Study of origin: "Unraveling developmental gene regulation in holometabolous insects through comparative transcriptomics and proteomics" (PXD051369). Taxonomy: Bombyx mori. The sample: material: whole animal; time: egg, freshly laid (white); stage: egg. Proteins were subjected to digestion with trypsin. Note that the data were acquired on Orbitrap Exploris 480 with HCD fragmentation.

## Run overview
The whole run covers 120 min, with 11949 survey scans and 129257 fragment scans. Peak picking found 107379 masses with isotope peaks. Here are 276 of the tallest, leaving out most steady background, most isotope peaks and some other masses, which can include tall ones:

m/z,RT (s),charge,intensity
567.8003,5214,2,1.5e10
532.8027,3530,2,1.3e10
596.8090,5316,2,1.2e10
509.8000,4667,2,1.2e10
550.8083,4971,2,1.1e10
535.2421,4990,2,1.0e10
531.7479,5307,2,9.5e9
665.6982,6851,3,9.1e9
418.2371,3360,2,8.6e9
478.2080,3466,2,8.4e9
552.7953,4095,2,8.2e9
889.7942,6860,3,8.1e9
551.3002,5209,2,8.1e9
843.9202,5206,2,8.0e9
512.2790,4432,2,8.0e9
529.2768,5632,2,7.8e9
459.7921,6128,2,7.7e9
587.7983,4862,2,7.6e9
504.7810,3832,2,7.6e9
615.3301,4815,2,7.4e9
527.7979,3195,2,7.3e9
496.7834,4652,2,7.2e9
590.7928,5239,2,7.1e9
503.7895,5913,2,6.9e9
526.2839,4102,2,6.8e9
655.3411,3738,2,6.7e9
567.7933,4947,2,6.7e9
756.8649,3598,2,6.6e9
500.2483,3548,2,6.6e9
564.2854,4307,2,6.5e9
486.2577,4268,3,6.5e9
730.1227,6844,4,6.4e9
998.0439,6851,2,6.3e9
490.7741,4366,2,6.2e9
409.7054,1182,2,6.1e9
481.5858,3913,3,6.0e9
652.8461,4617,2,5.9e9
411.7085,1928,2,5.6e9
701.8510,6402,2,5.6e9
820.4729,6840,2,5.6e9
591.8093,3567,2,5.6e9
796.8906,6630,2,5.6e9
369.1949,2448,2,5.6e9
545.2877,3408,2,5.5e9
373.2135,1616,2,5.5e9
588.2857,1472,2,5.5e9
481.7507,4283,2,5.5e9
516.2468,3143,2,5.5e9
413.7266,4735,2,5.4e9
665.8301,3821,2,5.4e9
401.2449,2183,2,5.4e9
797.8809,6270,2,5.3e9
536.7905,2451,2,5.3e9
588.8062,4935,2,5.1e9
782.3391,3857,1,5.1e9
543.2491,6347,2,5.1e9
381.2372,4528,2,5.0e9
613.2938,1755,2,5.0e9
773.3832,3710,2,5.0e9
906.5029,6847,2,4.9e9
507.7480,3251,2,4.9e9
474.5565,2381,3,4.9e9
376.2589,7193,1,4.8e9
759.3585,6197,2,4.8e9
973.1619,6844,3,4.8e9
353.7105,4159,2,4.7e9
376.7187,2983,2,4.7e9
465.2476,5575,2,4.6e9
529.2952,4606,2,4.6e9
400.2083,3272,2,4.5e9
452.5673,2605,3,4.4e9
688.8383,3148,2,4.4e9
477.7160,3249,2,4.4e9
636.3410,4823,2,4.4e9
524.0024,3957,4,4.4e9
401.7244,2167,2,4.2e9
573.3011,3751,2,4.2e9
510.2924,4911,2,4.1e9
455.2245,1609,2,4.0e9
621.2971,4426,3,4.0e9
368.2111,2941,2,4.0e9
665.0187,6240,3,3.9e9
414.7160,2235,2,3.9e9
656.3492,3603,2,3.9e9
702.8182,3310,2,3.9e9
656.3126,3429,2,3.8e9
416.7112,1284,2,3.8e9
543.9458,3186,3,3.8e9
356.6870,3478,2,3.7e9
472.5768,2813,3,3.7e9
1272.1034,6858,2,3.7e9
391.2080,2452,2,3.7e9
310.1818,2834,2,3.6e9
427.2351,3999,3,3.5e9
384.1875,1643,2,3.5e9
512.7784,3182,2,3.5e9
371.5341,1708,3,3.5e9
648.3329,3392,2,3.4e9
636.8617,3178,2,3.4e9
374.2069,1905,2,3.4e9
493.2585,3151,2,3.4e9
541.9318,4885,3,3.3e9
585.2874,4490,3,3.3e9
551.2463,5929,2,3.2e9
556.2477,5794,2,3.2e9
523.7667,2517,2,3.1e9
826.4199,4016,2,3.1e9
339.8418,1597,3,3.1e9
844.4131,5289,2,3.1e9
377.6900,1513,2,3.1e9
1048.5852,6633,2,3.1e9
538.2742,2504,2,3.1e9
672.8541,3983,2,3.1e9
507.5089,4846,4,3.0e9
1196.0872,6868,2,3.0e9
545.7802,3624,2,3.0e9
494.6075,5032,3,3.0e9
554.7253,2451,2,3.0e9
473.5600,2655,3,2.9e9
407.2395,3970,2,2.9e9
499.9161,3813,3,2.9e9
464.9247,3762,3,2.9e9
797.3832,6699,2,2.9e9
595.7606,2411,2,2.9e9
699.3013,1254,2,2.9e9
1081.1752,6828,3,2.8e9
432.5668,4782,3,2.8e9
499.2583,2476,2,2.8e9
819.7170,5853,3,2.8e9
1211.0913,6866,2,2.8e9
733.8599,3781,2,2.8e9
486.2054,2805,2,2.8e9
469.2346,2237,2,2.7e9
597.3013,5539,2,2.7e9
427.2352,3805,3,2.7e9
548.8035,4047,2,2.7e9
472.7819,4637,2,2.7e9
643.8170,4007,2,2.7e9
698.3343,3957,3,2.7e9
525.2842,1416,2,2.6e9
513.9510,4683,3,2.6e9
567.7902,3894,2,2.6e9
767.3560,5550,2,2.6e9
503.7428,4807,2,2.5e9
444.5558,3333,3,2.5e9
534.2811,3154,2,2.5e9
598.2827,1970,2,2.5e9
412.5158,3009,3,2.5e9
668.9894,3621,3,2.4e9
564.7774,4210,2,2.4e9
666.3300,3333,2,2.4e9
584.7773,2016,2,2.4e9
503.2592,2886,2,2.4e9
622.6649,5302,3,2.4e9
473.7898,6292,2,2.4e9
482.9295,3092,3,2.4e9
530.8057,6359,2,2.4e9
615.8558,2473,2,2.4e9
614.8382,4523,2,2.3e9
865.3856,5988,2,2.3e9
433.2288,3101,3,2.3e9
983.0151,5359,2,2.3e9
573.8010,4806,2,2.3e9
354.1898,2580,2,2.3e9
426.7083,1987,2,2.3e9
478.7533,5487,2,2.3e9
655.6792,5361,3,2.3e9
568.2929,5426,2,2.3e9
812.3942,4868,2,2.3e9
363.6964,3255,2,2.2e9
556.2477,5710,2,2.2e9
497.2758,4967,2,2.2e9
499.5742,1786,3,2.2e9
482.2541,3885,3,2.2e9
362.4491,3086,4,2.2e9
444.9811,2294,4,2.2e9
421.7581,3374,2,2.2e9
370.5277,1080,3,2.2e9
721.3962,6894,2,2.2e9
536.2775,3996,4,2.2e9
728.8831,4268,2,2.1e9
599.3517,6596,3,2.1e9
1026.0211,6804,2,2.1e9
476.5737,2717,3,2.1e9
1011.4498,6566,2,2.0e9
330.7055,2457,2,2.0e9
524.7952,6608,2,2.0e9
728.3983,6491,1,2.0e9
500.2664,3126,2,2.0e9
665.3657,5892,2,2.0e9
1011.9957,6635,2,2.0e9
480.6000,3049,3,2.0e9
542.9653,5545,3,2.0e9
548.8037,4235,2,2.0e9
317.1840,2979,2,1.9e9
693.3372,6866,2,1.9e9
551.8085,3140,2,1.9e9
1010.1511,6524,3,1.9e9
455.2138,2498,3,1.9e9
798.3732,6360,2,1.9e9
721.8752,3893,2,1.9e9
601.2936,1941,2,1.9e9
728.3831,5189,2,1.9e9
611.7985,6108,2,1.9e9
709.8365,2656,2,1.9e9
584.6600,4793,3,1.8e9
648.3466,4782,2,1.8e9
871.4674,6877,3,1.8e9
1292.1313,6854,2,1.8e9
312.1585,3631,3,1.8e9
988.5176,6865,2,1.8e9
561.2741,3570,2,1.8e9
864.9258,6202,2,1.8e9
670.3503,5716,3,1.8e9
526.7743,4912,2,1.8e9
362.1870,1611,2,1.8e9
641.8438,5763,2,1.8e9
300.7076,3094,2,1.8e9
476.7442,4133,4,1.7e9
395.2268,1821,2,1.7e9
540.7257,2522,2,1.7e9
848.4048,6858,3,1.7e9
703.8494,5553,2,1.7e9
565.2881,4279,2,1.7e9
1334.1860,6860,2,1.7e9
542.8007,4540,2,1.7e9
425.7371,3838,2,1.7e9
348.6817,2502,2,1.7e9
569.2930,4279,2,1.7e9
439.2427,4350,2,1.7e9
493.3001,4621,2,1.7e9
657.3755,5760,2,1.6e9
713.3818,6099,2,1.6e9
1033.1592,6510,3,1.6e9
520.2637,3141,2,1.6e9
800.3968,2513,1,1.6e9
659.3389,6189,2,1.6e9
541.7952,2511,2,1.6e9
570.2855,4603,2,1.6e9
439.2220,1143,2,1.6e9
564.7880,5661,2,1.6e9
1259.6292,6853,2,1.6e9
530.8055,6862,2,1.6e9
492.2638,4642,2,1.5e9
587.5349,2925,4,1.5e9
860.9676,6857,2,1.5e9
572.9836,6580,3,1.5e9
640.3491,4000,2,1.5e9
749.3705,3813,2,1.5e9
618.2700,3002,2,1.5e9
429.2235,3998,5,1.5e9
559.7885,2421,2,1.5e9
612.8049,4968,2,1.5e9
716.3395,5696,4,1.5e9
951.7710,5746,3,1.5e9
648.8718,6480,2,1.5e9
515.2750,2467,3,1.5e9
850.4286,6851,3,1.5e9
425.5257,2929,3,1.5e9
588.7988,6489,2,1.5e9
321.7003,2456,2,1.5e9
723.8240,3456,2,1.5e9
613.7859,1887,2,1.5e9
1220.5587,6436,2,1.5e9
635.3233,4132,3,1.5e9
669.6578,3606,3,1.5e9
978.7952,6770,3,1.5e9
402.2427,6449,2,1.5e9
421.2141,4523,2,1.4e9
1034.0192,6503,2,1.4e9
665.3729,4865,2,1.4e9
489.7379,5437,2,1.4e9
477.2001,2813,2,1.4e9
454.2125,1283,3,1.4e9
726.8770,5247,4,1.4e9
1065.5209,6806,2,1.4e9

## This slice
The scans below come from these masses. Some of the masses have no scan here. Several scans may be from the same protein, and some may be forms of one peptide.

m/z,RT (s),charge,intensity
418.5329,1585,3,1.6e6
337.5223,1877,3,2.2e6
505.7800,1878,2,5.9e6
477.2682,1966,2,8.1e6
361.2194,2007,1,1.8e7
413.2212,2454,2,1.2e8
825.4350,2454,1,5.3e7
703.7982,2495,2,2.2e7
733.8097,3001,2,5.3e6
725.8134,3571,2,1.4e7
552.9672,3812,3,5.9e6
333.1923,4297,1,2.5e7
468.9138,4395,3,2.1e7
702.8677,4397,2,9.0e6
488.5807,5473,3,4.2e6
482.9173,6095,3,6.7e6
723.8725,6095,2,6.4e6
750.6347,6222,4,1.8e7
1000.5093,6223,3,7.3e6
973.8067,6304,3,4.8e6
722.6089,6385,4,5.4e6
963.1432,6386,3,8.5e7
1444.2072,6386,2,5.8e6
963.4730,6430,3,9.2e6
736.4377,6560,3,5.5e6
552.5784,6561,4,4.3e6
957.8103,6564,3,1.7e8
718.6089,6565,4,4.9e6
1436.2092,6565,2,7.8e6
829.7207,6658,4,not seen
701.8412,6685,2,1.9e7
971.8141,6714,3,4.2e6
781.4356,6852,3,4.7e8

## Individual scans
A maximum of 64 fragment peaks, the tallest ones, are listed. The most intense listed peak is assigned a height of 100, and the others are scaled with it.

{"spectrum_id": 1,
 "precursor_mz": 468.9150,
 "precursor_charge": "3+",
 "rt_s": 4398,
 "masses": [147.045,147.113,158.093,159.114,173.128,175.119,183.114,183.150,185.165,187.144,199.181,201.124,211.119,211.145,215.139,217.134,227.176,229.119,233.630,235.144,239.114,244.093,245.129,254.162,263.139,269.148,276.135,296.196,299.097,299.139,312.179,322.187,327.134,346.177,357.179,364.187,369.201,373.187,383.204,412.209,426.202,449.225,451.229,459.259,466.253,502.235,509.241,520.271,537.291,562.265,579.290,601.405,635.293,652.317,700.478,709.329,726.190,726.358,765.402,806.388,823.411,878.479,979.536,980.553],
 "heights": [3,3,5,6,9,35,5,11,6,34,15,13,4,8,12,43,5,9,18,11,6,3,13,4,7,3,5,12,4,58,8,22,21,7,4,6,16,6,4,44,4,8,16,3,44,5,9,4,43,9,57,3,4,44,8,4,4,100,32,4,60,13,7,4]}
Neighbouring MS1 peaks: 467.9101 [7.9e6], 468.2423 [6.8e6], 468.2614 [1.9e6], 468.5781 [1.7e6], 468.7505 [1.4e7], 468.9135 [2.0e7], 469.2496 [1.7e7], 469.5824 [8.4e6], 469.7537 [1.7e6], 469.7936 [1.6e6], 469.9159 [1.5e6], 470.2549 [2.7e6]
Best match: YYVTIIDAPGHR
Estimated confidence: confident
Fragment annotation: a2 at 299.139, y6 at 652.317, y4 at 466.253, y5 at 537.291, y1 at 175.119, y7 at 765.402, b2 at 327.134, y4^2 at 233.630, y3 at 369.201, y8 at 878.479, b4-18 at 509.241, y2 at 312.179, y4-17 at 449.225, y9 at 979.536, int(YVT-18) at 346.177, int(YVT) at 364.187, y1-17 at 158.093, y6-17 at 635.293, y7^2 at 383.204, b3 at 426.202, y5^2 at 269.148

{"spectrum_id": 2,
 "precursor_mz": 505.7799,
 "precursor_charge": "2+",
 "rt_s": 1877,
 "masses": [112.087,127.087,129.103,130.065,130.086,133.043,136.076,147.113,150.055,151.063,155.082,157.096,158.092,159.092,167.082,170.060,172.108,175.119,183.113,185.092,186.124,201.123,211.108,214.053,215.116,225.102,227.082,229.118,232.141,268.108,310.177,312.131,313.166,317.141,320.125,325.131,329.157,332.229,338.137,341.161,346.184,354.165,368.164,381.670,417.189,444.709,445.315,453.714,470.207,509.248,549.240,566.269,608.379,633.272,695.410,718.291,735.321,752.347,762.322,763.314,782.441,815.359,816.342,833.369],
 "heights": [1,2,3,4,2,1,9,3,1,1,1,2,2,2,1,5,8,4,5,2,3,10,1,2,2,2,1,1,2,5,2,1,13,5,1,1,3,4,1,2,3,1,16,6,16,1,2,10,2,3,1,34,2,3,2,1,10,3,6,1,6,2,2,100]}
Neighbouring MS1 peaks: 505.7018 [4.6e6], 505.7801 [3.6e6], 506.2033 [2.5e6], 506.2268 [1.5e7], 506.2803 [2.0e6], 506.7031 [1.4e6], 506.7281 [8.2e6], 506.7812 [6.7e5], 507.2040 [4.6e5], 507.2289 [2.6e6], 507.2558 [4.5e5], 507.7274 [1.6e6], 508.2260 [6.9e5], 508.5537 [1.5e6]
Best match: EVSSYIK[Carbamidomethyl]K
Estimated confidence: tentative
Fragment annotation: a2 at 201.123, immonium Y at 136.076, y6 at 782.441, y2 at 332.229, y1 at 147.113, y1-18 at 129.103, y4 at 608.379, y1-17 at 130.086, y3 at 445.315, y5 at 695.410, b2-18 at 211.108, b2 at 229.118

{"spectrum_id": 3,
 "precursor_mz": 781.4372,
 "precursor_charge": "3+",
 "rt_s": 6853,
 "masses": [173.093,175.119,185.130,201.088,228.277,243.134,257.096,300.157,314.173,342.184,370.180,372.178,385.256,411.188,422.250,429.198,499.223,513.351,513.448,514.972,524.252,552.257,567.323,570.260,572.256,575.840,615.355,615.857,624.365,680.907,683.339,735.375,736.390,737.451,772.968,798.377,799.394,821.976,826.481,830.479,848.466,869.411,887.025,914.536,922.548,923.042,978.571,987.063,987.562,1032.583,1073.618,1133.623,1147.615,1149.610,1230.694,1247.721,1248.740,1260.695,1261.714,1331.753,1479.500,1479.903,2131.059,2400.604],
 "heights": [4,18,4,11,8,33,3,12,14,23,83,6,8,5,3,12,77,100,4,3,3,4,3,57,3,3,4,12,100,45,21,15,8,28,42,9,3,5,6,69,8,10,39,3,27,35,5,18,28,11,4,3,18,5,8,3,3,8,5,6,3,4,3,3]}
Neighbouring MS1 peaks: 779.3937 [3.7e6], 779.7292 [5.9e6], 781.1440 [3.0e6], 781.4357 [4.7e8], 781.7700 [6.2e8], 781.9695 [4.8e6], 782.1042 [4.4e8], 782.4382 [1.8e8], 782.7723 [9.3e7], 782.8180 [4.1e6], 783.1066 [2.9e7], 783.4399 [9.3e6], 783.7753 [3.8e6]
Best match: C[Pyro-carbamidomethyl]LIEALDAILPPARPTDKPLR
Estimated confidence: leaning
Fragment annotation: y4 at 513.351, y11^2 at 624.365, b3 at 370.180, b4 at 499.223, y15^2 at 830.479, b5 at 570.260, y12^2 at 680.907, y14^2 at 772.968, y16^2 at 887.025, y17^2 iso1 at 923.042, int(IE) at 243.134, y18^2 iso1 at 987.562, y13^2 at 737.451, y17^2 at 922.548, a3 at 342.184, b6 at 683.339, y1 at 175.119, y18^2 at 987.063, int(IEA) at 314.173, y11-17^2 at 615.857, int(EALD) at 429.198, int(ALD) at 300.157, int(EA) at 201.088, b8 at 869.411, b7 at 798.377, y3 at 385.256, y11-17 at 1230.694, y7 at 826.481, y15-17^2 at 821.976, int(AL) at 185.130, int(EA-28) at 173.093, y11-18^2 at 615.355, y10-17^2 at 567.323, int(PPAR) at 422.250, y10^2 at 575.840, y11 at 1247.721, b2 at 257.096

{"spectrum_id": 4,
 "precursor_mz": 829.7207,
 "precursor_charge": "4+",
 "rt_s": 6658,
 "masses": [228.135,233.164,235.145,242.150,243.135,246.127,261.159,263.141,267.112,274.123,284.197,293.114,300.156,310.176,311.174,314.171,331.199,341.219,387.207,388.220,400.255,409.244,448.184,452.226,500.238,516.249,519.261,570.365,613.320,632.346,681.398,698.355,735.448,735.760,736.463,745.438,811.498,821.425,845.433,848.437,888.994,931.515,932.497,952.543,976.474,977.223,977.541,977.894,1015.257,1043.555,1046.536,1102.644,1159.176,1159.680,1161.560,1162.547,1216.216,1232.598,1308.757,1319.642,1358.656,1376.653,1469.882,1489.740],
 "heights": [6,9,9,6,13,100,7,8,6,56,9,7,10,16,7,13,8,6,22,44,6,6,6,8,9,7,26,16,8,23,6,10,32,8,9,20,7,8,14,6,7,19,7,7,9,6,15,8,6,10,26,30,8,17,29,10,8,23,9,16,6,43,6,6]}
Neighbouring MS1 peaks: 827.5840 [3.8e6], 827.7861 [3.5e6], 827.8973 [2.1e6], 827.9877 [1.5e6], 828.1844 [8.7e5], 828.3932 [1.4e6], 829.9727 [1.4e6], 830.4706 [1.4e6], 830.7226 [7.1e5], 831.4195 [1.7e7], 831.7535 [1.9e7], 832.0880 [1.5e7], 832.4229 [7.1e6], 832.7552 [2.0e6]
Best match: C[Carbamidomethyl]LIEALDAILPPARPTDKPLRLPLQDVYK
Estimated confidence: fairly confident
Fragment annotation: a2 at 246.127, b2 at 274.123, y12^2 at 735.448, y19^2 at 1102.644, b3 at 387.207, y20^2 iso1 at 1159.680, y2 at 310.176, y7-17 at 845.433, int(IEA) at 314.171, int(ALD) at 300.156, y23^2 at 1308.757, y20^2 at 1159.176, b4 at 516.249, y26^3 at 977.223, y12 at 1469.882, y3 at 409.244

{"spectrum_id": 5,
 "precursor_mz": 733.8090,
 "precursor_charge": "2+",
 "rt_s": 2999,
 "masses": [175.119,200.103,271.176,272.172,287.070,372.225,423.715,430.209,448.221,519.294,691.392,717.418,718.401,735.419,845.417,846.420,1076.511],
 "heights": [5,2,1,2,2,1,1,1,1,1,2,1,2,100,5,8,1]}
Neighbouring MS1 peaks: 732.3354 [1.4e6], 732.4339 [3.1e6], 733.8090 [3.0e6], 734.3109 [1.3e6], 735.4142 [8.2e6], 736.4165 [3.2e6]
Best match: [Acetyl]-M[Oxidation]DSTEPPYSEPR
Estimated confidence: tentative
Fragment annotation: y7 at 845.417, y1 at 175.119, b2-18 at 287.070, y2 at 272.172

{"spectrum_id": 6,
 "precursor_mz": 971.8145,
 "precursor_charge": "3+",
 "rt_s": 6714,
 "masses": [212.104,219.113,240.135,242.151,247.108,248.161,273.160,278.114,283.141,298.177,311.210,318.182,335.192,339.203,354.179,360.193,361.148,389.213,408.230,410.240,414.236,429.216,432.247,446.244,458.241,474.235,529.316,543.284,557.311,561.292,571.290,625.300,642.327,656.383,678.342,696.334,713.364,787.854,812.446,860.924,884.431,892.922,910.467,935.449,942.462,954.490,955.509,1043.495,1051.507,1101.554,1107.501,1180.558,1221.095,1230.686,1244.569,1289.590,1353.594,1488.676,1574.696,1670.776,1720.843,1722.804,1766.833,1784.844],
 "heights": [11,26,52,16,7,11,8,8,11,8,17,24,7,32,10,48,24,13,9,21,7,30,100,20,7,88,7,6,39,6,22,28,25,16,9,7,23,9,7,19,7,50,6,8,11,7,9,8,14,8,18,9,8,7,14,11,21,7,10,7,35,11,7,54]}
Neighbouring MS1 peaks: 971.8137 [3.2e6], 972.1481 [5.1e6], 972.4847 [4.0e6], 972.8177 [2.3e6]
Best match: [Delta:H(2)C(2)]-IGYNPAAVAFVPISGWHGDNM[Oxidation]LEPSTK
Estimated confidence: fairly confident
Fragment annotation: y4 at 432.247, b4 at 474.235, y16 at 1784.844, int(PAA) at 240.135, y16^2 at 892.922, b3 at 360.193, int(PAAVAF) at 557.311, y16-64 at 1720.843, int(PAAV) at 339.203, b6-17 at 625.300, int(AF) at 219.113, b6 at 642.327, int(VAF) at 318.182, b7 at 713.364, b5 at 571.290, int(PAAVA) at 410.240, a4 at 446.244, y16-64^2 at 860.924, y10 at 1107.501, int(AAV) at 242.151, y19^2 at 1051.507, y11 at 1244.569, y2 at 248.161, int(NP) at 212.104, int(NPA) at 283.141, y17^2 at 942.462, int(NPAA) at 354.179, y14 at 1574.696, y11-64 at 1180.558, int(PISGWH) at 678.342, y14^2 at 787.854, int(YN) at 278.114, int(PIS) at 298.177, y8 at 935.449, b7-17 at 696.334, y16-18 at 1766.833, y4-18 at 414.236, y3 at 335.192, y5 at 561.292, y5-18 at 543.284

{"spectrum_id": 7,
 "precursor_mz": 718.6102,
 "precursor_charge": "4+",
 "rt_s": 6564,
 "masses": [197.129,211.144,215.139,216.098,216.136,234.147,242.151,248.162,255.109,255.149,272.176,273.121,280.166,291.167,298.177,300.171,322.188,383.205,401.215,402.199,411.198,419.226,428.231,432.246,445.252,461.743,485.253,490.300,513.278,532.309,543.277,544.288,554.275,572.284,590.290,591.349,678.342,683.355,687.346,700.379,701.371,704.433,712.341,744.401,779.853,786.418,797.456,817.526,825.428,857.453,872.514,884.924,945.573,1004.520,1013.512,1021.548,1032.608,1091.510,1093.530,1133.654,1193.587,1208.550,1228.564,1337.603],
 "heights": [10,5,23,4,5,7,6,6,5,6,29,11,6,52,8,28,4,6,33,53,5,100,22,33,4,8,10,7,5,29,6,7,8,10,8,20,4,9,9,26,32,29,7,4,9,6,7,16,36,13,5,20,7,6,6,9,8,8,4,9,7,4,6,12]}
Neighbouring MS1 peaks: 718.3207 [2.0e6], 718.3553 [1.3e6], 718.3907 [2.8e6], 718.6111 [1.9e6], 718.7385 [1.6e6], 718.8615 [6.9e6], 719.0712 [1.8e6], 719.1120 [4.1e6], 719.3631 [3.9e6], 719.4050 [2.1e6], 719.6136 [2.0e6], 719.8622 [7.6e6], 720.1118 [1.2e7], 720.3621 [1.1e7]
Best match: IGYNPAAVAFVPISGWHGDNMLEPSTK
Estimated confidence: fairly confident
Fragment annotation: y4 at 432.246, y16^2 at 884.924, b9 at 857.453, y14^2 at 779.853, b7 at 687.346, y16^3 at 590.290, y10 at 1091.510, b8 at 786.418, y11 at 1228.564, b10 at 1004.520, y2 at 248.162, y5-18 at 543.277
Likely co-fragmented peptide: ALHFEGGLPVTSQLLTTITR (3+, m/z 718.74): b3 at 322.188, y4 at 490.300, y5 at 591.349, y6 at 704.433, b7 at 712.341, b8 at 825.428, y8 at 945.573, b10 at 1021.548, y9 at 1032.608, y10 at 1133.654

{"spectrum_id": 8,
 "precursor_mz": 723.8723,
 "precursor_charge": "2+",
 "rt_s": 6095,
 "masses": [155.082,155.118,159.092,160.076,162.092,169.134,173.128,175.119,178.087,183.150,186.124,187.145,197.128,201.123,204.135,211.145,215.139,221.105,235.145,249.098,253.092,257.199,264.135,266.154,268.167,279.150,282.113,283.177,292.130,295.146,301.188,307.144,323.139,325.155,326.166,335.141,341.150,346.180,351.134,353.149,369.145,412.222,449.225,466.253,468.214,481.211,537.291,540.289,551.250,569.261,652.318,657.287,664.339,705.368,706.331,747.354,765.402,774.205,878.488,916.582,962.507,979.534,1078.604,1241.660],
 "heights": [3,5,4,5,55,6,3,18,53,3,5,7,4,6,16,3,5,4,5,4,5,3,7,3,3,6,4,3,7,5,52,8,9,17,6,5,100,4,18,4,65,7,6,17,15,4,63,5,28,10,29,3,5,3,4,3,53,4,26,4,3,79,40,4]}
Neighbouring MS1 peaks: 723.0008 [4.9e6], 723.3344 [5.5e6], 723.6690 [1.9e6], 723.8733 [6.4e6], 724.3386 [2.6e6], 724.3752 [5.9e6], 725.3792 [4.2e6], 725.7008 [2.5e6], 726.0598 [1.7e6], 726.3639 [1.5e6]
Against scan 1, the neutral mass is about 42.01 Da heavier. The peaks in common include that scan's y1, y4, y5, y6, y7, y8 and y9. Moved by the same mass: scan 1's b2 to 369.145, b3 to 468.214.
Best match: [Acetyl]-YYVTIIDAPGHR
Estimated confidence: fairly confident
Fragment annotation: a2 at 341.150, y9 at 979.534, b2 at 369.145, y5 at 537.291, a1 at 178.087, y7 at 765.402, y10 at 1078.604, y6 at 652.318, b4-18 at 551.250, y8 at 878.488, y1 at 175.119, b2-18 at 351.134, y4 at 466.253, b3 at 468.214, b4 at 569.261, int(TI-28) at 187.145, y4-17 at 449.225, int(VT) at 201.123, int(TI) at 215.139, b5-18 at 664.339, y11 at 1241.660, int(TI-18) at 197.128, int(PG) at 155.082, int(VT-28) at 173.128, y9-17 at 962.507

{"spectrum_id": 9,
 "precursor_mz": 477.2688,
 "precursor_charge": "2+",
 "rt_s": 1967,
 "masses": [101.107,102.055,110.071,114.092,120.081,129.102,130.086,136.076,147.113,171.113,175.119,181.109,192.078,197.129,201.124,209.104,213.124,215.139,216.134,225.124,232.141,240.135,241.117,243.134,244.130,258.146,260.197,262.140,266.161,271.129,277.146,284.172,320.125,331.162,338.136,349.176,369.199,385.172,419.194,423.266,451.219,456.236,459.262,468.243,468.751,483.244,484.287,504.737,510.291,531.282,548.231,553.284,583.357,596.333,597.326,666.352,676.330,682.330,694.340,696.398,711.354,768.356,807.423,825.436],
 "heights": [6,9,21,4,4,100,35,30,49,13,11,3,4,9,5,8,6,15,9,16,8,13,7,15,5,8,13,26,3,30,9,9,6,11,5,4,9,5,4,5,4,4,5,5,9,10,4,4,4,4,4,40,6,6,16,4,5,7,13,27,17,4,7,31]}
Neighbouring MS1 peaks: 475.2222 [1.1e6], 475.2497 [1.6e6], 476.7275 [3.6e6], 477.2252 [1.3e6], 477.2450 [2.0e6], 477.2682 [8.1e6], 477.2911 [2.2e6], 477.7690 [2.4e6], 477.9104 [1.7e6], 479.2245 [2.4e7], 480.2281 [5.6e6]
Best match: KEVSSYIK
Estimated confidence: confident
Fragment annotation: y1-18 at 129.102, y1 at 147.113, y1-17 at 130.086, y7 at 825.436, immonium Y at 136.076, y6 at 696.398, y5 at 597.326, b6 at 694.340, y2 at 260.197, b2-18 at 240.135, precursor-17^2 at 468.751, immonium E at 102.055, b2 at 258.146, b2-17 at 241.117, b7 at 807.423, int(SSY-18) at 320.125, a1 at 101.107, int(SSY) at 338.136, b6-18 at 676.330, y3 at 423.266, b5 at 531.282, y4 at 510.291, int(SSYI) at 451.219, a6 at 666.352

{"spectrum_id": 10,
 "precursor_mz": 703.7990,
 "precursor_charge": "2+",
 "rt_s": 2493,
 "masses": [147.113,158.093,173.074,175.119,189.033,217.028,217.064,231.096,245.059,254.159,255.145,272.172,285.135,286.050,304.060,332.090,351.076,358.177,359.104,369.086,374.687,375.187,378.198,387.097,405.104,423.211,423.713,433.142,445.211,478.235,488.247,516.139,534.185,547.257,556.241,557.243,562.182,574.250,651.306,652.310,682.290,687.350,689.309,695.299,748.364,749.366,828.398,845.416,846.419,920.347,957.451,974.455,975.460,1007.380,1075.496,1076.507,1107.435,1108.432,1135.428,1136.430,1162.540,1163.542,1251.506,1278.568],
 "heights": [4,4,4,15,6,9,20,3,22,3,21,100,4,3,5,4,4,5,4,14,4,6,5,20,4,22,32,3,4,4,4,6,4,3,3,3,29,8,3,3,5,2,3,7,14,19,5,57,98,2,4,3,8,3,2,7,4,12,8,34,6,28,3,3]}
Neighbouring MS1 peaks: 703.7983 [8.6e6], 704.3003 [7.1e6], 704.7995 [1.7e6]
Best match: M[Oxidation]D[Dehydrated]STEPPYSEPR
Estimated confidence: fairly confident
Fragment annotation: y2 at 272.172, y7 at 845.416, b5 at 562.182, y7^2 at 423.211, b2 at 245.059, y2-17 at 255.145, a2 at 217.064, y1 at 175.119, y6 at 748.364, int(PPYSE) at 574.250, b10 at 1135.428, y10 at 1162.540, y7-17 at 828.398, int(PPY) at 358.177, y4 at 488.247, a5 at 534.185, y1-17 at 158.093, y6^2 at 374.687, int(PPYS) at 445.211, a10 at 1107.435, b3 at 332.090, int(TE) at 231.096, y8 at 974.455, y5 at 651.306, b4 at 433.142, y2-18 at 254.159

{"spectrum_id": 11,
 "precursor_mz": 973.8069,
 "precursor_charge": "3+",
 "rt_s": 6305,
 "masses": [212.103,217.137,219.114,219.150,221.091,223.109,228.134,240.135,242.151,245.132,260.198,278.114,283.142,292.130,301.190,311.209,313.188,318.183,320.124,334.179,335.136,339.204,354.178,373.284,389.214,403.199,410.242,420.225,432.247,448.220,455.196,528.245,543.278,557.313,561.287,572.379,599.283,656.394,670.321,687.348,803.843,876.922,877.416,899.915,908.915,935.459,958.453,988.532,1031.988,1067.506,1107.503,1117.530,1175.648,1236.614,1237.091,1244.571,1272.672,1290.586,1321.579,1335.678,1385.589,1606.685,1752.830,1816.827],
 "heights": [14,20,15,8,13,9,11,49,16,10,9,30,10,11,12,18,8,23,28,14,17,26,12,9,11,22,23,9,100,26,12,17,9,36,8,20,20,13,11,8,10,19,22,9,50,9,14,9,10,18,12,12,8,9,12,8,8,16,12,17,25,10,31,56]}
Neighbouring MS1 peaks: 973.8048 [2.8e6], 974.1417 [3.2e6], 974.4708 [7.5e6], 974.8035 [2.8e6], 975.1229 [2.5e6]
Relative to scan 6, this peptide measures about 5.98 Da heavier. Recurring here: scan 6's y4, y5, y8, y10 and y11.
Best match: IGYNPAAVAFVPISGW[Dioxidation]HGDNM[Oxidation]LEPSTK
Estimated confidence: fairly confident
Fragment annotation: y4 at 432.247, y16 at 1816.827, y16^2 at 908.915, int(PAA) at 240.135, int(PAAVAF) at 557.313, y16-64 at 1752.830, b4 at 448.220, int(PAAV) at 339.204, int(VAF) at 318.183, int(PAAVA) at 410.242, y16-64^2 iso1 at 877.416, b6-17 at 599.283, y16-64^2 at 876.922, y19^2 at 1067.506, b5-17 at 528.245, int(GYN) at 335.136, int(AAV) at 242.151, b3 at 334.179, y17^2 at 958.453, int(NPAA) at 354.178, y10 at 1107.503, b7-17 at 670.321, int(NPA) at 283.142, y14 at 1606.685, y18^2 at 1031.988, y14^2 at 803.843, y16-18^2 at 899.915, a4 at 420.225, y8 at 935.459, y23^2 at 1236.614, y5-18 at 543.278, int(AAVA) at 313.188, b7 at 687.348, y5 at 561.287, y11 at 1244.571

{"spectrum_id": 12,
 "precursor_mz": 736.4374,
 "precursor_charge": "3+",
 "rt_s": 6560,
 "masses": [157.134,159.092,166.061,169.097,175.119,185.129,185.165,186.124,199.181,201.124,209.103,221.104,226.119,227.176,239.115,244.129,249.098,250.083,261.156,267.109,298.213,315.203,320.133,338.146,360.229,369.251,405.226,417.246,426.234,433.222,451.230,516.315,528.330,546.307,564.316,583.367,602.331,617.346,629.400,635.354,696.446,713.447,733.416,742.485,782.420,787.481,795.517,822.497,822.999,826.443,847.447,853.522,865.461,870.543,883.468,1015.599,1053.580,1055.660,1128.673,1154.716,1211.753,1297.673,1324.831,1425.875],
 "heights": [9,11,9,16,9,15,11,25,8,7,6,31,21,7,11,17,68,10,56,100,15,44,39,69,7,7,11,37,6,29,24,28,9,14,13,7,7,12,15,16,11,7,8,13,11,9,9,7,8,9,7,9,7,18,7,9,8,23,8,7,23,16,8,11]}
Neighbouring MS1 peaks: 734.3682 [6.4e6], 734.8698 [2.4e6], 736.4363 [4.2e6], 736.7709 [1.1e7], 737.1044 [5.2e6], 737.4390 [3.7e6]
Best match: EHALLAFTLGVK[Carbamidomethyl]QLIVGVNK
Estimated confidence: fairly confident
Fragment annotation: b2 at 267.109, b3 at 338.146, b2-18 at 249.098, y2 at 261.156, y6^2 at 315.203, b3-18 at 320.133, y4 at 417.246, b4-18 at 433.222, y5 at 516.315, b4 at 451.230, y11 at 1211.753, y9 at 1055.660, b4^2 at 226.119, y8 at 870.543, y2-17 at 244.129, b6 at 635.354, y6 at 629.400, int(AL) at 185.129, int(ALL) at 298.213, b5-18 at 546.307, b5 at 564.316, y7 at 742.485, b6-18 at 617.346, a2 at 239.115, y13 at 1425.875, b7 at 782.420, y9^2 at 528.330, y8-17 at 853.522, int(AL-28) at 157.134, b13^2 at 733.416, int(LL-28) at 199.181, y15^2 iso1 at 822.999, b10 at 1053.580, y12 at 1324.831, b8-18 at 865.461, y15^2 at 822.497, int(LL) at 227.176, b8 at 883.468, int(ALLA) at 369.251, y3 at 360.229, y13^2 at 713.447, int(HA) at 209.103

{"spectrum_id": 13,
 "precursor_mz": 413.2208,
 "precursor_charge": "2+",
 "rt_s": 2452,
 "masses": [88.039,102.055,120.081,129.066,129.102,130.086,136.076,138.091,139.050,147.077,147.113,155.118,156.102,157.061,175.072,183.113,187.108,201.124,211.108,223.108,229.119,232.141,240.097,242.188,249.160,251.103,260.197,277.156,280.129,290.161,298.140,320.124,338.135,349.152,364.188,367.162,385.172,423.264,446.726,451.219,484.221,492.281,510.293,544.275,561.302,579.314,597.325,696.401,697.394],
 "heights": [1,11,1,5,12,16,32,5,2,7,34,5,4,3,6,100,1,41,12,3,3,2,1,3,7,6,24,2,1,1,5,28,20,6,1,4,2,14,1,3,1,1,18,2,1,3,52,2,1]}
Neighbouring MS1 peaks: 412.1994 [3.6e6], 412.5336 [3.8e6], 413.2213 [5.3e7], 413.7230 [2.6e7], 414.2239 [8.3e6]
Against scan 9, this peptide measures about 128.10 Da lighter. Recurring here: scan 9's y1, y2, y3, y4, y5 and y6.
Best match: EVSSYIK
Estimated confidence: confident
Fragment annotation: y5 at 597.325, a2 at 201.124, y1 at 147.113, immonium Y at 136.076, int(SSY-18) at 320.124, y2 at 260.197, int(SSY) at 338.135, y4 at 510.293, y1-17 at 130.086, y3 at 423.264, y1-18 at 129.102, b2-18 at 211.108, a1 at 102.055, int(YI-28) at 249.160, int(SS-28) at 147.077, int(SY) at 251.103, int(SS) at 175.072, b3-18 at 298.140, int(SY-28) at 223.108, y2-18 at 242.188, b2 at 229.119, int(SS-18) at 157.061, y5-18 at 579.314, int(SSYI) at 451.219, y6 at 696.401, int(YI) at 277.156, b4-18 at 385.172, int(VS) at 187.108, y5-18^2 at 290.161, int(SYI) at 364.188, y4-18 at 492.281

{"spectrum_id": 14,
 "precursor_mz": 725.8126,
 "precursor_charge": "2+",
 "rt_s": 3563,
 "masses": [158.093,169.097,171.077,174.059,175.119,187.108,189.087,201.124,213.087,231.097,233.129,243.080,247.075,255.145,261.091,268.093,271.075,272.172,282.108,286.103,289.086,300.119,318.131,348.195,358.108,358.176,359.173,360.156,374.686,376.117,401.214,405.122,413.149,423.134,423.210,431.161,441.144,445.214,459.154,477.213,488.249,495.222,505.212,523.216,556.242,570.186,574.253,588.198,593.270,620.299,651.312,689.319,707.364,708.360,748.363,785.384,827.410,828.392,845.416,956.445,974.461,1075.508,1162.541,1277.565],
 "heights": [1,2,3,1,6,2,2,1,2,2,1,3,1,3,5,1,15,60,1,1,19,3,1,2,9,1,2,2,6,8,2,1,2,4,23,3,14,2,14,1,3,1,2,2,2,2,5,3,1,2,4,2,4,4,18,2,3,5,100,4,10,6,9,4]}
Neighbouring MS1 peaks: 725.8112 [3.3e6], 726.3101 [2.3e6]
Against scan 10, the neutral mass is about 44.03 Da heavier. Shared peaks include that scan's y4, y5, y6, y6^2, y7, y7^2, y8 and y10. Moved by the same mass: scan 10's b2 to 289.086, b3 to 376.117.
Best match: [Delta:H(2)C(2)]-M[Oxidation]DSTEPPYSEPR
Estimated confidence: fairly confident
Fragment annotation: y7 at 845.416, y2 at 272.172, y7^2 at 423.210, b2 at 289.086, y6 at 748.363, b2-18 at 271.075, b4-18 at 459.154, y8 at 974.461, b3-18 at 358.108, y10 at 1162.541, b3 at 376.117, y1 at 175.119, y6^2 at 374.686, y9 at 1075.508, y7-17 at 828.392, int(PPYSE) at 574.253, a2 at 261.091, y11 at 1277.565, y5 at 651.312, y8-18 at 956.445, int(ST-18) at 171.077, y4 at 488.249, y2-17 at 255.145, int(STE-18) at 300.119, b5-18 at 588.198, y7-18 at 827.410, int(ST) at 189.087, int(TE-18) at 213.087, y3 at 401.214, int(TE) at 231.097, int(PPY) at 358.176, b1 at 174.059, y1-17 at 158.093, int(STE) at 318.131

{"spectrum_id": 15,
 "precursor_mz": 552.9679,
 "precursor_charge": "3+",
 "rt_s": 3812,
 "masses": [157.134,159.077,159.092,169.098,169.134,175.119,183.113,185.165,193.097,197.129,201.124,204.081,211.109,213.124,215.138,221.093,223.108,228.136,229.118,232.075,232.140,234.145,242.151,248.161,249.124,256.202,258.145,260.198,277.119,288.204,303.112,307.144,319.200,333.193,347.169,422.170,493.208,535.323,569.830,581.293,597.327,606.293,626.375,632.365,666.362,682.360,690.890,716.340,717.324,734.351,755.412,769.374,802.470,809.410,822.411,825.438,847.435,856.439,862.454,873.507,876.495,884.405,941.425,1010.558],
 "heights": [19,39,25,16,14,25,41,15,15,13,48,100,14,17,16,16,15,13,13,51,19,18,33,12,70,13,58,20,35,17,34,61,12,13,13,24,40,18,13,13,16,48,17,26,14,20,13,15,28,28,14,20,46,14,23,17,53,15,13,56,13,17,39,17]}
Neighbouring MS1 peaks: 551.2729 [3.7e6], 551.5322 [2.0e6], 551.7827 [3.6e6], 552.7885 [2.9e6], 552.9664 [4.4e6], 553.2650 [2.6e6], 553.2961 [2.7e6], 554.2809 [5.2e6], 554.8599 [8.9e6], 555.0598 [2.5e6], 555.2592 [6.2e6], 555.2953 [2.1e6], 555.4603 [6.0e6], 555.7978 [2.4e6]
Best match: FEEIKK[Carbamidomethyl]EVSSYIK
Estimated confidence: doubtful
Fragment annotation: a2 at 249.124, b2 at 277.119, y2 at 260.198, y7 at 825.438, y8 at 1010.558, y10^2 at 626.375, y5 at 597.327, y12^2 at 755.412, y11^2 at 690.890, y9^2 at 569.830

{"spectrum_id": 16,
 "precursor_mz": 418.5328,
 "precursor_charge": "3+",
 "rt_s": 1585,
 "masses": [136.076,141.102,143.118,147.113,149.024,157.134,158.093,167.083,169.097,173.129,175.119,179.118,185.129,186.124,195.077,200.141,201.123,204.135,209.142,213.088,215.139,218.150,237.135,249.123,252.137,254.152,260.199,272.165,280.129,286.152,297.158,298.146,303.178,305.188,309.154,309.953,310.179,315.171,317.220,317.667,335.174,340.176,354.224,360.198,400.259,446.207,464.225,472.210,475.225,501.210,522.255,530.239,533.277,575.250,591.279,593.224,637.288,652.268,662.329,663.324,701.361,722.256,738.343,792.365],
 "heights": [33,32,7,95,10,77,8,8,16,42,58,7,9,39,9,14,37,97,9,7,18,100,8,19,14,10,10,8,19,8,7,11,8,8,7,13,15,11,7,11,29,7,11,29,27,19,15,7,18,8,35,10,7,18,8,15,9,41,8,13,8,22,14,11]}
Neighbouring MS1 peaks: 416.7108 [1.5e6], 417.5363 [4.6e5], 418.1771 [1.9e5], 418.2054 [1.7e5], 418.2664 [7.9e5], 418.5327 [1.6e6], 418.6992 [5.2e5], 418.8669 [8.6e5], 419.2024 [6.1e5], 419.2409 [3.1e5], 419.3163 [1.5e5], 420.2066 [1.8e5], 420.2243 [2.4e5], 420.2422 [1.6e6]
Best match: FEK[Carbamidomethyl]EAQEMGK
Estimated confidence: doubtful
Other candidates: [Carbamidomethyl]-FEKEAQEMGK - doubtful
The doubt is over which residue is modified.
Fragment annotation for the leading candidate: y2 at 204.135, y1 at 147.113, y2-18 at 186.124, y3 at 335.174, a2 at 249.123, y4-18 at 446.207, y5-17 at 575.250, y4 at 464.225, y6 at 663.324, y7 at 792.365, b4 at 591.279

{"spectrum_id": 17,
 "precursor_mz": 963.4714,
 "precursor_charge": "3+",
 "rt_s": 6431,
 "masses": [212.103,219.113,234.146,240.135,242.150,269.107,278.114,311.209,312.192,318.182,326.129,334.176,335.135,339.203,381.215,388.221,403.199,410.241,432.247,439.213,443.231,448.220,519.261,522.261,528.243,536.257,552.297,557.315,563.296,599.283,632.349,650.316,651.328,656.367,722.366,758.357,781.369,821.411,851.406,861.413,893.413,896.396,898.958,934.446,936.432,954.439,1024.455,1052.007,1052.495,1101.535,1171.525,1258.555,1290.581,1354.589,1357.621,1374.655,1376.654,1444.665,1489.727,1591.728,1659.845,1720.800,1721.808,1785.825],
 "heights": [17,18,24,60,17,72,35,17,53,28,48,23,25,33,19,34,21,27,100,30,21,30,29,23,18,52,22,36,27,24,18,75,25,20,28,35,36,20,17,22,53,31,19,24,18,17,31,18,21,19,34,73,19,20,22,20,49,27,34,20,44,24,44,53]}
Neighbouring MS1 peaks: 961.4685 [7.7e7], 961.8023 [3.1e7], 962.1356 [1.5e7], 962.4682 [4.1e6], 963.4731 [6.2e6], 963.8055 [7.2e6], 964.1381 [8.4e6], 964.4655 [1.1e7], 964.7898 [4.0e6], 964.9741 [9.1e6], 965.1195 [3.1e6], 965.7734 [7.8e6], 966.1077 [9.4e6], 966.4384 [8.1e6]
Relative to scan 11, the neutral mass is about 31.01 Da lighter. The peaks in common include scan 11's b3, b4 and y4. Shifted by that mass, divided by the ion's charge: that scan's y16 to 1785.825, y16^2 to 893.413, y19^2 to 1052.007.
Best match: IGYNPAAVAFVPISGWHGDN[Deamidated]M[Oxidation]LEPSTK
Estimated confidence: fairly confident
Fragment annotation: y4 at 432.247, int(PAA) at 240.135, y16^2 at 893.413, y16 at 1785.825, int(PAAV) at 339.203, b4 at 448.220, int(VAF) at 318.182, int(PAAVA) at 410.241, int(GYN) at 335.135, b6-17 at 599.283, b3 at 334.176, y16-64^2 at 861.413, y7 at 821.411, y6-18 at 656.367, y20^2 at 1101.535, b5-17 at 528.243, y8 at 936.432, y19^2 at 1052.007, int(AAV) at 242.150

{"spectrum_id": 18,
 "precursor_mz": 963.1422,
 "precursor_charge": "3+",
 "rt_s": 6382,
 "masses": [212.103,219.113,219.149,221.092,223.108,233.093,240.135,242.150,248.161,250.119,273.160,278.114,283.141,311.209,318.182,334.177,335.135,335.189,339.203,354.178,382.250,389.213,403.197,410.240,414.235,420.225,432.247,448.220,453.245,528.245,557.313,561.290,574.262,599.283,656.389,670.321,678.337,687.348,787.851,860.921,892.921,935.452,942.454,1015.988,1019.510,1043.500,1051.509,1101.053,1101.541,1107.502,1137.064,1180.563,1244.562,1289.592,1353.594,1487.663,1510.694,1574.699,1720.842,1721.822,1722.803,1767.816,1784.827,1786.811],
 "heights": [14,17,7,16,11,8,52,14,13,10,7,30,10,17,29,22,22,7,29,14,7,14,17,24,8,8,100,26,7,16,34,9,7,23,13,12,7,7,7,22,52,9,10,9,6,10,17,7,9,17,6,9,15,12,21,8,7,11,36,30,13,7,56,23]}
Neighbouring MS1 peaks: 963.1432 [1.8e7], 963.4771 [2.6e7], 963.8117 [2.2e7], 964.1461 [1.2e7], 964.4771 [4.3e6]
Compared with scan 17, this peptide measures about 0.99 Da lighter. The peaks in common include that scan's b3, b4 and y4. Moved by the same mass, divided by the ion's charge: that scan's y8 to 935.452, y16 to 1784.827, y16^2 to 892.921, y19^2 to 1051.509.
Best match: IGYNPAAVAFVPISGWHGDNM[Oxidation]LEPSTK
Estimated confidence: confident
Fragment annotation: y4 at 432.247, y16 at 1784.827, int(PAA) at 240.135, y16^2 at 892.921, y16-64 at 1720.842, int(PAAVAF) at 557.313, int(YN) at 278.114, int(PAAV) at 339.203, int(VAF) at 318.182, b4 at 448.220, int(PAAVA) at 410.240, b6-17 at 599.283, y16-64^2 at 860.921, b3 at 334.177, int(GYN) at 335.135, y19^2 at 1051.509, int(AF) at 219.113, y10 at 1107.502, int(GY) at 221.092, b5-17 at 528.245, y11 at 1244.562, int(AAV) at 242.150, int(NPAA) at 354.178, int(NP) at 212.103, y2 at 248.161, b7-17 at 670.321, y14 at 1574.699, y17^2 at 942.454, int(NPA) at 283.141, y10-64 at 1043.500, int(YN-28) at 250.119, y8 at 935.452, y18^2 at 1015.988, y11-64 at 1180.563, y5 at 561.290, y4-18 at 414.235, y13 at 1487.663, a4 at 420.225, b7 at 687.348, y16-17 at 1767.816, int(PISGWH) at 678.337, y14^2 at 787.851, y14-64 at 1510.694, y19-64^2 at 1019.510

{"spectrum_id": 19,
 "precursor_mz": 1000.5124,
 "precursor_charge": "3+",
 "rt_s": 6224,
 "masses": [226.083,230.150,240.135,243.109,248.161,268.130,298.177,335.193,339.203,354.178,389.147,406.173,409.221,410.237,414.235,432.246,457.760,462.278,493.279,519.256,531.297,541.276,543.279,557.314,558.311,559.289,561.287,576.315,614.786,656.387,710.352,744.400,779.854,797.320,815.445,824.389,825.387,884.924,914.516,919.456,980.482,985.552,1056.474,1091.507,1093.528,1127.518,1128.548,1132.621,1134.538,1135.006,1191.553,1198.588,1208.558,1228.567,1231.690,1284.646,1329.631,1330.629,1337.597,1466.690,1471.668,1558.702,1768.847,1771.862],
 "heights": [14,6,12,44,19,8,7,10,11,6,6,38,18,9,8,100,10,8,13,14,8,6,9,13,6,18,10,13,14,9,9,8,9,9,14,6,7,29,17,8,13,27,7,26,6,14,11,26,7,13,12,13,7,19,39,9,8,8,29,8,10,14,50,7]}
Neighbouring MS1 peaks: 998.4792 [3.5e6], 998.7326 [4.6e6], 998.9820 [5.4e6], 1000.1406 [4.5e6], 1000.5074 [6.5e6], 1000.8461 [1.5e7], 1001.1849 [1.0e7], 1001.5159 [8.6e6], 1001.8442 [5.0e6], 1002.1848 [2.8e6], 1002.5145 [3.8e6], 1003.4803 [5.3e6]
Compared with scan 7, the neutral mass is about 128.10 Da heavier. The peaks in common include scan 7's y2, y4, y10, y11, y14^2 and y16^2. Moved by the same mass: that scan's b7 to 815.445 (b8 here), b8 to 914.516 (b9 here), b9 to 985.552 (b10 here), b10 to 1132.621 (b11 here).
Best match: KIGYNPAAVAFVPISGWHGDNMLEPSTK
Estimated confidence: confident
Fragment annotation: y4 at 432.246, y16 at 1768.847, b12 at 1231.690, y16^2 at 884.924, b10 at 985.552, b11 at 1132.621, y10 at 1091.507, y11 at 1228.567, y2 at 248.161, b5-17 at 559.289, b9 at 914.516, b8 at 815.445, y11^2 at 614.786, y14 at 1558.702, int(PAAVAF) at 557.314, b5 at 576.315, b10^2 at 493.279, int(PAA) at 240.135, int(PAAV) at 339.203, b9^2 at 457.760, y3 at 335.193, y5 at 561.287, y13 at 1471.668, y5-18 at 543.279, b24^2 at 1284.646, y14^2 at 779.854, y8 at 919.456, y4-18 at 414.235, b7 at 744.400, b4 at 462.278, int(PIS) at 298.177, int(NPAA) at 354.178, int(PISGW) at 541.276, b5-18 at 558.311, y2-18 at 230.150

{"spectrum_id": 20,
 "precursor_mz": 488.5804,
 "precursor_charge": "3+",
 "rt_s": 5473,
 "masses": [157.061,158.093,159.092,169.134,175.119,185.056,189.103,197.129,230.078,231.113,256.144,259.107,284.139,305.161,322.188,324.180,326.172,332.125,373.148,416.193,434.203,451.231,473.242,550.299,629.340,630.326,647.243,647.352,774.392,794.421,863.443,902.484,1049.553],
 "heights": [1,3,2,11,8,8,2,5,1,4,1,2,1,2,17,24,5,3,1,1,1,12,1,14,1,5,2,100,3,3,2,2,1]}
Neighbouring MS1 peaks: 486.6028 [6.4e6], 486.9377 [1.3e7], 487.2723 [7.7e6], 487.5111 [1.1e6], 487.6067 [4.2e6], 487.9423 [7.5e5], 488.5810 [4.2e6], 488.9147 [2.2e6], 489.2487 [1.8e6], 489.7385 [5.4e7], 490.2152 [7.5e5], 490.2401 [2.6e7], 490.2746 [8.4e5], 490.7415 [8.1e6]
Best match: MPWFKGWQVER
Estimated confidence: fairly confident
Fragment annotation: y1 at 175.119, y6 at 774.392, y1-17 at 158.093, immonium W at 159.092, y7 at 902.484, y8 at 1049.553

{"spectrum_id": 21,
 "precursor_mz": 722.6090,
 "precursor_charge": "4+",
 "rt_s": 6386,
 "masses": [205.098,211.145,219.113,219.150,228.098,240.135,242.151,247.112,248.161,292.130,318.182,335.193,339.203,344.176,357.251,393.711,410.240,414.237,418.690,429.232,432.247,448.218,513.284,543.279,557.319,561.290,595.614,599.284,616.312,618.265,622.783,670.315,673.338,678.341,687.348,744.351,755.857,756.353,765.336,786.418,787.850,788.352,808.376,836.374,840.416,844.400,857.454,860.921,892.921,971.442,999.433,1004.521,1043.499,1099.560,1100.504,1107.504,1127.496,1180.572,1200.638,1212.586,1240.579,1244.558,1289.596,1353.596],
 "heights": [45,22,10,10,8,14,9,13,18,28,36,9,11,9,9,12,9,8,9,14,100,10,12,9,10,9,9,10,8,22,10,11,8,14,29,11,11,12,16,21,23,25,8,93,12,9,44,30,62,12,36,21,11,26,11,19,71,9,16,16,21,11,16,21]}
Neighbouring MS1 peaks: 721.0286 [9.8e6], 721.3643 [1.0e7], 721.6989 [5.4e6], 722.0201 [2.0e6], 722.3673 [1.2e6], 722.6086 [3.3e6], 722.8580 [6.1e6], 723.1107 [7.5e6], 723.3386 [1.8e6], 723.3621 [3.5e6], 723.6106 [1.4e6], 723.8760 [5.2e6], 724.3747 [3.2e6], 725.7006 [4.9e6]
The same neutral mass as scan 18, at another charge and at about the same time. Shared peaks include scan 18's b7, y2, y4, y5, y10, y11, y14^2 and y16^2.
Best match: IGYNPAAVAFVPISGWHGDNM[Oxidation]LEPSTK
Estimated confidence: confident
Fragment annotation: y4 at 432.247, y16^2 at 892.921, b9 at 857.454, int(VAF) at 318.182, y16-64^2 at 860.921, b7 at 687.348, y14^2 iso1 at 788.352, y14^2 at 787.850, b10 at 1004.521, b8 at 786.418, y10 at 1107.504, y2 at 248.161, b12 at 1200.638, int(PISGWH) at 678.341, int(PAA) at 240.135, y14-64^2 iso1 at 756.353, y10-64 at 1043.499, y11 at 1244.558, int(PAAV) at 339.203, y14-64^2 at 755.857, b7-17 at 670.315, b4 at 448.218, b6-17 at 599.284, y11^2 at 622.783, int(PAAVA) at 410.240, y5 at 561.290, y5-18 at 543.279, y16^3 at 595.614, y3 at 335.193, int(AAV) at 242.151, y15^2 at 844.400, y4-18 at 414.237, b6 at 616.312

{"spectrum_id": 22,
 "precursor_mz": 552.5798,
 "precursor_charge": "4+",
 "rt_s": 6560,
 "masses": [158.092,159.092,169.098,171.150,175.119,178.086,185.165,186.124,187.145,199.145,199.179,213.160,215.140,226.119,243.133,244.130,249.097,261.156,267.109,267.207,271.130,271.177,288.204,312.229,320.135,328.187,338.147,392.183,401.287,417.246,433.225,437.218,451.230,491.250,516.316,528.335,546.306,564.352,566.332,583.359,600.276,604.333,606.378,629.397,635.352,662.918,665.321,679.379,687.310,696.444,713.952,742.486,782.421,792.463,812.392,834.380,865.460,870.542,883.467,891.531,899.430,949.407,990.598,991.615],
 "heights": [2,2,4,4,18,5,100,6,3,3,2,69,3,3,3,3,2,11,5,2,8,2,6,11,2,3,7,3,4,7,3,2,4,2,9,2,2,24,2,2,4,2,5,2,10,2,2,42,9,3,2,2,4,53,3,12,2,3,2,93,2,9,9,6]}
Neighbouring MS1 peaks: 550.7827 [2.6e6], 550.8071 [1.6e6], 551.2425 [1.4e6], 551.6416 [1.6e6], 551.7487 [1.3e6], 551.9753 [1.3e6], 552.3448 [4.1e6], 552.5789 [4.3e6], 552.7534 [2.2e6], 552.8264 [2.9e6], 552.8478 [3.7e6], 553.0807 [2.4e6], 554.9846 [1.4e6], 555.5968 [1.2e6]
Best match: EHALLAFTLGVK[Carbamidomethyl]QLIVGVNK
Estimated confidence: tentative
Fragment annotation: y2 at 261.156, b6 at 635.352, y5 at 516.316, y4 at 417.246, b3 at 338.147, y11^2 at 606.378, b2 at 267.109, b4 at 451.230, b7 at 782.421, b4-18 at 433.225, b4^2 at 226.119, y2-17 at 244.130, y8 at 870.542, y6 at 629.397, b5-18 at 546.306, y12^2 at 662.918, b3-18 at 320.135, b2-18 at 249.097, y9^2 at 528.335, b8-18 at 865.460, y7 at 742.486, b8 at 883.467

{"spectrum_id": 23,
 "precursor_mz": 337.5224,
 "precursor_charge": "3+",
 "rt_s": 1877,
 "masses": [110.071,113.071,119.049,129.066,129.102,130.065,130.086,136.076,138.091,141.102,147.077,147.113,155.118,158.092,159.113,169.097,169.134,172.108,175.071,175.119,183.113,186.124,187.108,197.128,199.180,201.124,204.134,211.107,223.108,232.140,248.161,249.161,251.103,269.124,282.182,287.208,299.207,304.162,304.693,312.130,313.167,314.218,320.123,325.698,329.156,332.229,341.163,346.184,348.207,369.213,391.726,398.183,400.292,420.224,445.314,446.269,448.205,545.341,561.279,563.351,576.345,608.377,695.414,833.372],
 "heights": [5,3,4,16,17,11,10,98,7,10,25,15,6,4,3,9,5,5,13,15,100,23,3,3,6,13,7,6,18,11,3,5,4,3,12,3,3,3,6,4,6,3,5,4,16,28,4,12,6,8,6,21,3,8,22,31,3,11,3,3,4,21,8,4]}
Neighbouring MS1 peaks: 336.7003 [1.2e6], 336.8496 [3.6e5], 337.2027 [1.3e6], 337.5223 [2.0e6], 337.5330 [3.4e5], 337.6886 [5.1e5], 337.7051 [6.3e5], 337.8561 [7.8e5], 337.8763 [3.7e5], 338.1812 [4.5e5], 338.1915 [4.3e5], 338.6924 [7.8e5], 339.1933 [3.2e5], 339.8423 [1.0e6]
Against scan 13, this peptide measures about 185.12 Da heavier. Shared peaks include scan 13's y1. Moved by the same mass: scan 13's y2 to 445.314 (y3 here), y3 to 608.377 (y4 here), y4 to 695.414 (y5 here).
Best match: EVSSYIK[Carbamidomethyl]K
Estimated confidence: leaning
Fragment annotation: immonium Y at 136.076, y2 at 332.229, y3 at 445.314, y4 at 608.377, y1-18 at 129.102, y1 at 147.113, a2 at 201.124, y1-17 at 130.086, y5 at 695.414, y4^2 at 304.693, b2-18 at 211.107, y6^2 at 391.726, y5^2 at 348.207, y2-18 at 314.218

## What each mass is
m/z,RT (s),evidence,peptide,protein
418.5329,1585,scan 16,FEK[Carbamidomethyl]EAQEMGK (only a guess),"Elongation factor 1-alpha (P29520), if the peptide is right"
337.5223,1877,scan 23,EVSSYIK[Carbamidomethyl]K (uncertain),"Elongation factor 1-alpha (P29520), if the peptide is right"
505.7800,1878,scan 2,EVSSYIK[Carbamidomethyl]K (only a guess),"Elongation factor 1-alpha (P29520), if the peptide is right"
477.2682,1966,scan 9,KEVSSYIK,Elongation factor 1-alpha (P29520)
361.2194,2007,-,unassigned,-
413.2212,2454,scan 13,EVSSYIK,Elongation factor 1-alpha (P29520)
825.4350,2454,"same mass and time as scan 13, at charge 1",EVSSYIK,Elongation factor 1-alpha (P29520)
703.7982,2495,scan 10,M[Oxidation]D[Dehydrated]STEPPYSEPR,Elongation factor 1-alpha (P29520)
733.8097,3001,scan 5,[Acetyl]-M[Oxidation]DSTEPPYSEPR (only a guess),"Elongation factor 1-alpha (P29520), if the peptide is right"
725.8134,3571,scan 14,[Delta:H(2)C(2)]-M[Oxidation]DSTEPPYSEPR,Elongation factor 1-alpha (P29520)
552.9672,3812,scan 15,FEEIKK[Carbamidomethyl]EVSSYIK (only a guess),"Elongation factor 1-alpha (P29520), if the peptide is right"
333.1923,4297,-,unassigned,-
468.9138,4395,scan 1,YYVTIIDAPGHR,Elongation factor 1-alpha (P29520)
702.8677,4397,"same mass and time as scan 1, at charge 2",YYVTIIDAPGHR,Elongation factor 1-alpha (P29520)
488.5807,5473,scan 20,MPWFKGWQVER,Elongation factor 1-alpha (P29520)
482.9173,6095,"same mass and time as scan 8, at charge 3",[Acetyl]-YYVTIIDAPGHR,Elongation factor 1-alpha (P29520)
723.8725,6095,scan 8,[Acetyl]-YYVTIIDAPGHR,Elongation factor 1-alpha (P29520)
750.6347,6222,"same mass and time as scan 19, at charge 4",KIGYNPAAVAFVPISGWHGDNMLEPSTK,Elongation factor 1-alpha (P29520)
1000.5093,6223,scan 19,KIGYNPAAVAFVPISGWHGDNMLEPSTK,Elongation factor 1-alpha (P29520)
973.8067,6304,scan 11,IGYNPAAVAFVPISGW[Dioxidation]HGDNM[Oxidation]LEPSTK,Elongation factor 1-alpha (P29520)
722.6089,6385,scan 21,IGYNPAAVAFVPISGWHGDNM[Oxidation]LEPSTK,Elongation factor 1-alpha (P29520)
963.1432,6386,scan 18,IGYNPAAVAFVPISGWHGDNM[Oxidation]LEPSTK,Elongation factor 1-alpha (P29520)
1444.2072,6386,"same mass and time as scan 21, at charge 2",IGYNPAAVAFVPISGWHGDNM[Oxidation]LEPSTK,Elongation factor 1-alpha (P29520)
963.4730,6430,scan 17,IGYNPAAVAFVPISGWHGDN[Deamidated]M[Oxidation]LEPSTK,Elongation factor 1-alpha (P29520)
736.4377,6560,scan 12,EHALLAFTLGVK[Carbamidomethyl]QLIVGVNK,Elongation factor 1-alpha (P29520)
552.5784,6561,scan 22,EHALLAFTLGVK[Carbamidomethyl]QLIVGVNK (only a guess),"Elongation factor 1-alpha (P29520), if the peptide is right"
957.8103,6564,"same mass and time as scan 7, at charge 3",IGYNPAAVAFVPISGWHGDNMLEPSTK,Elongation factor 1-alpha (P29520)
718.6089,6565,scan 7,IGYNPAAVAFVPISGWHGDNMLEPSTK,Elongation factor 1-alpha (P29520)
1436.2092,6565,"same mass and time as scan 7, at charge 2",IGYNPAAVAFVPISGWHGDNMLEPSTK,Elongation factor 1-alpha (P29520)
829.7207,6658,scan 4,C[Carbamidomethyl]LIEALDAILPPARPTDKPLRLPLQDVYK,a variant or close relative of Elongation factor 1-alpha (P29520)
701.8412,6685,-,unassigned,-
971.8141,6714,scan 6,[Delta:H(2)C(2)]-IGYNPAAVAFVPISGWHGDNM[Oxidation]LEPSTK,Elongation factor 1-alpha (P29520)
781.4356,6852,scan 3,C[Pyro-carbamidomethyl]LIEALDAILPPARPTDKPLR (uncertain),"a variant or close relative of Elongation factor 1-alpha (P29520), if the peptide is right"

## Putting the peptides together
- Scans 1, 4, 6, 7, 8, 9, 10, 11, 12, 13, 14, 17, 18, 19, 20 and 21: 9 peptides of Elongation factor 1-alpha (P29520) or of its close relatives. Scans 2, 3, 5, 15, 16, 22 and 23 may belong here too.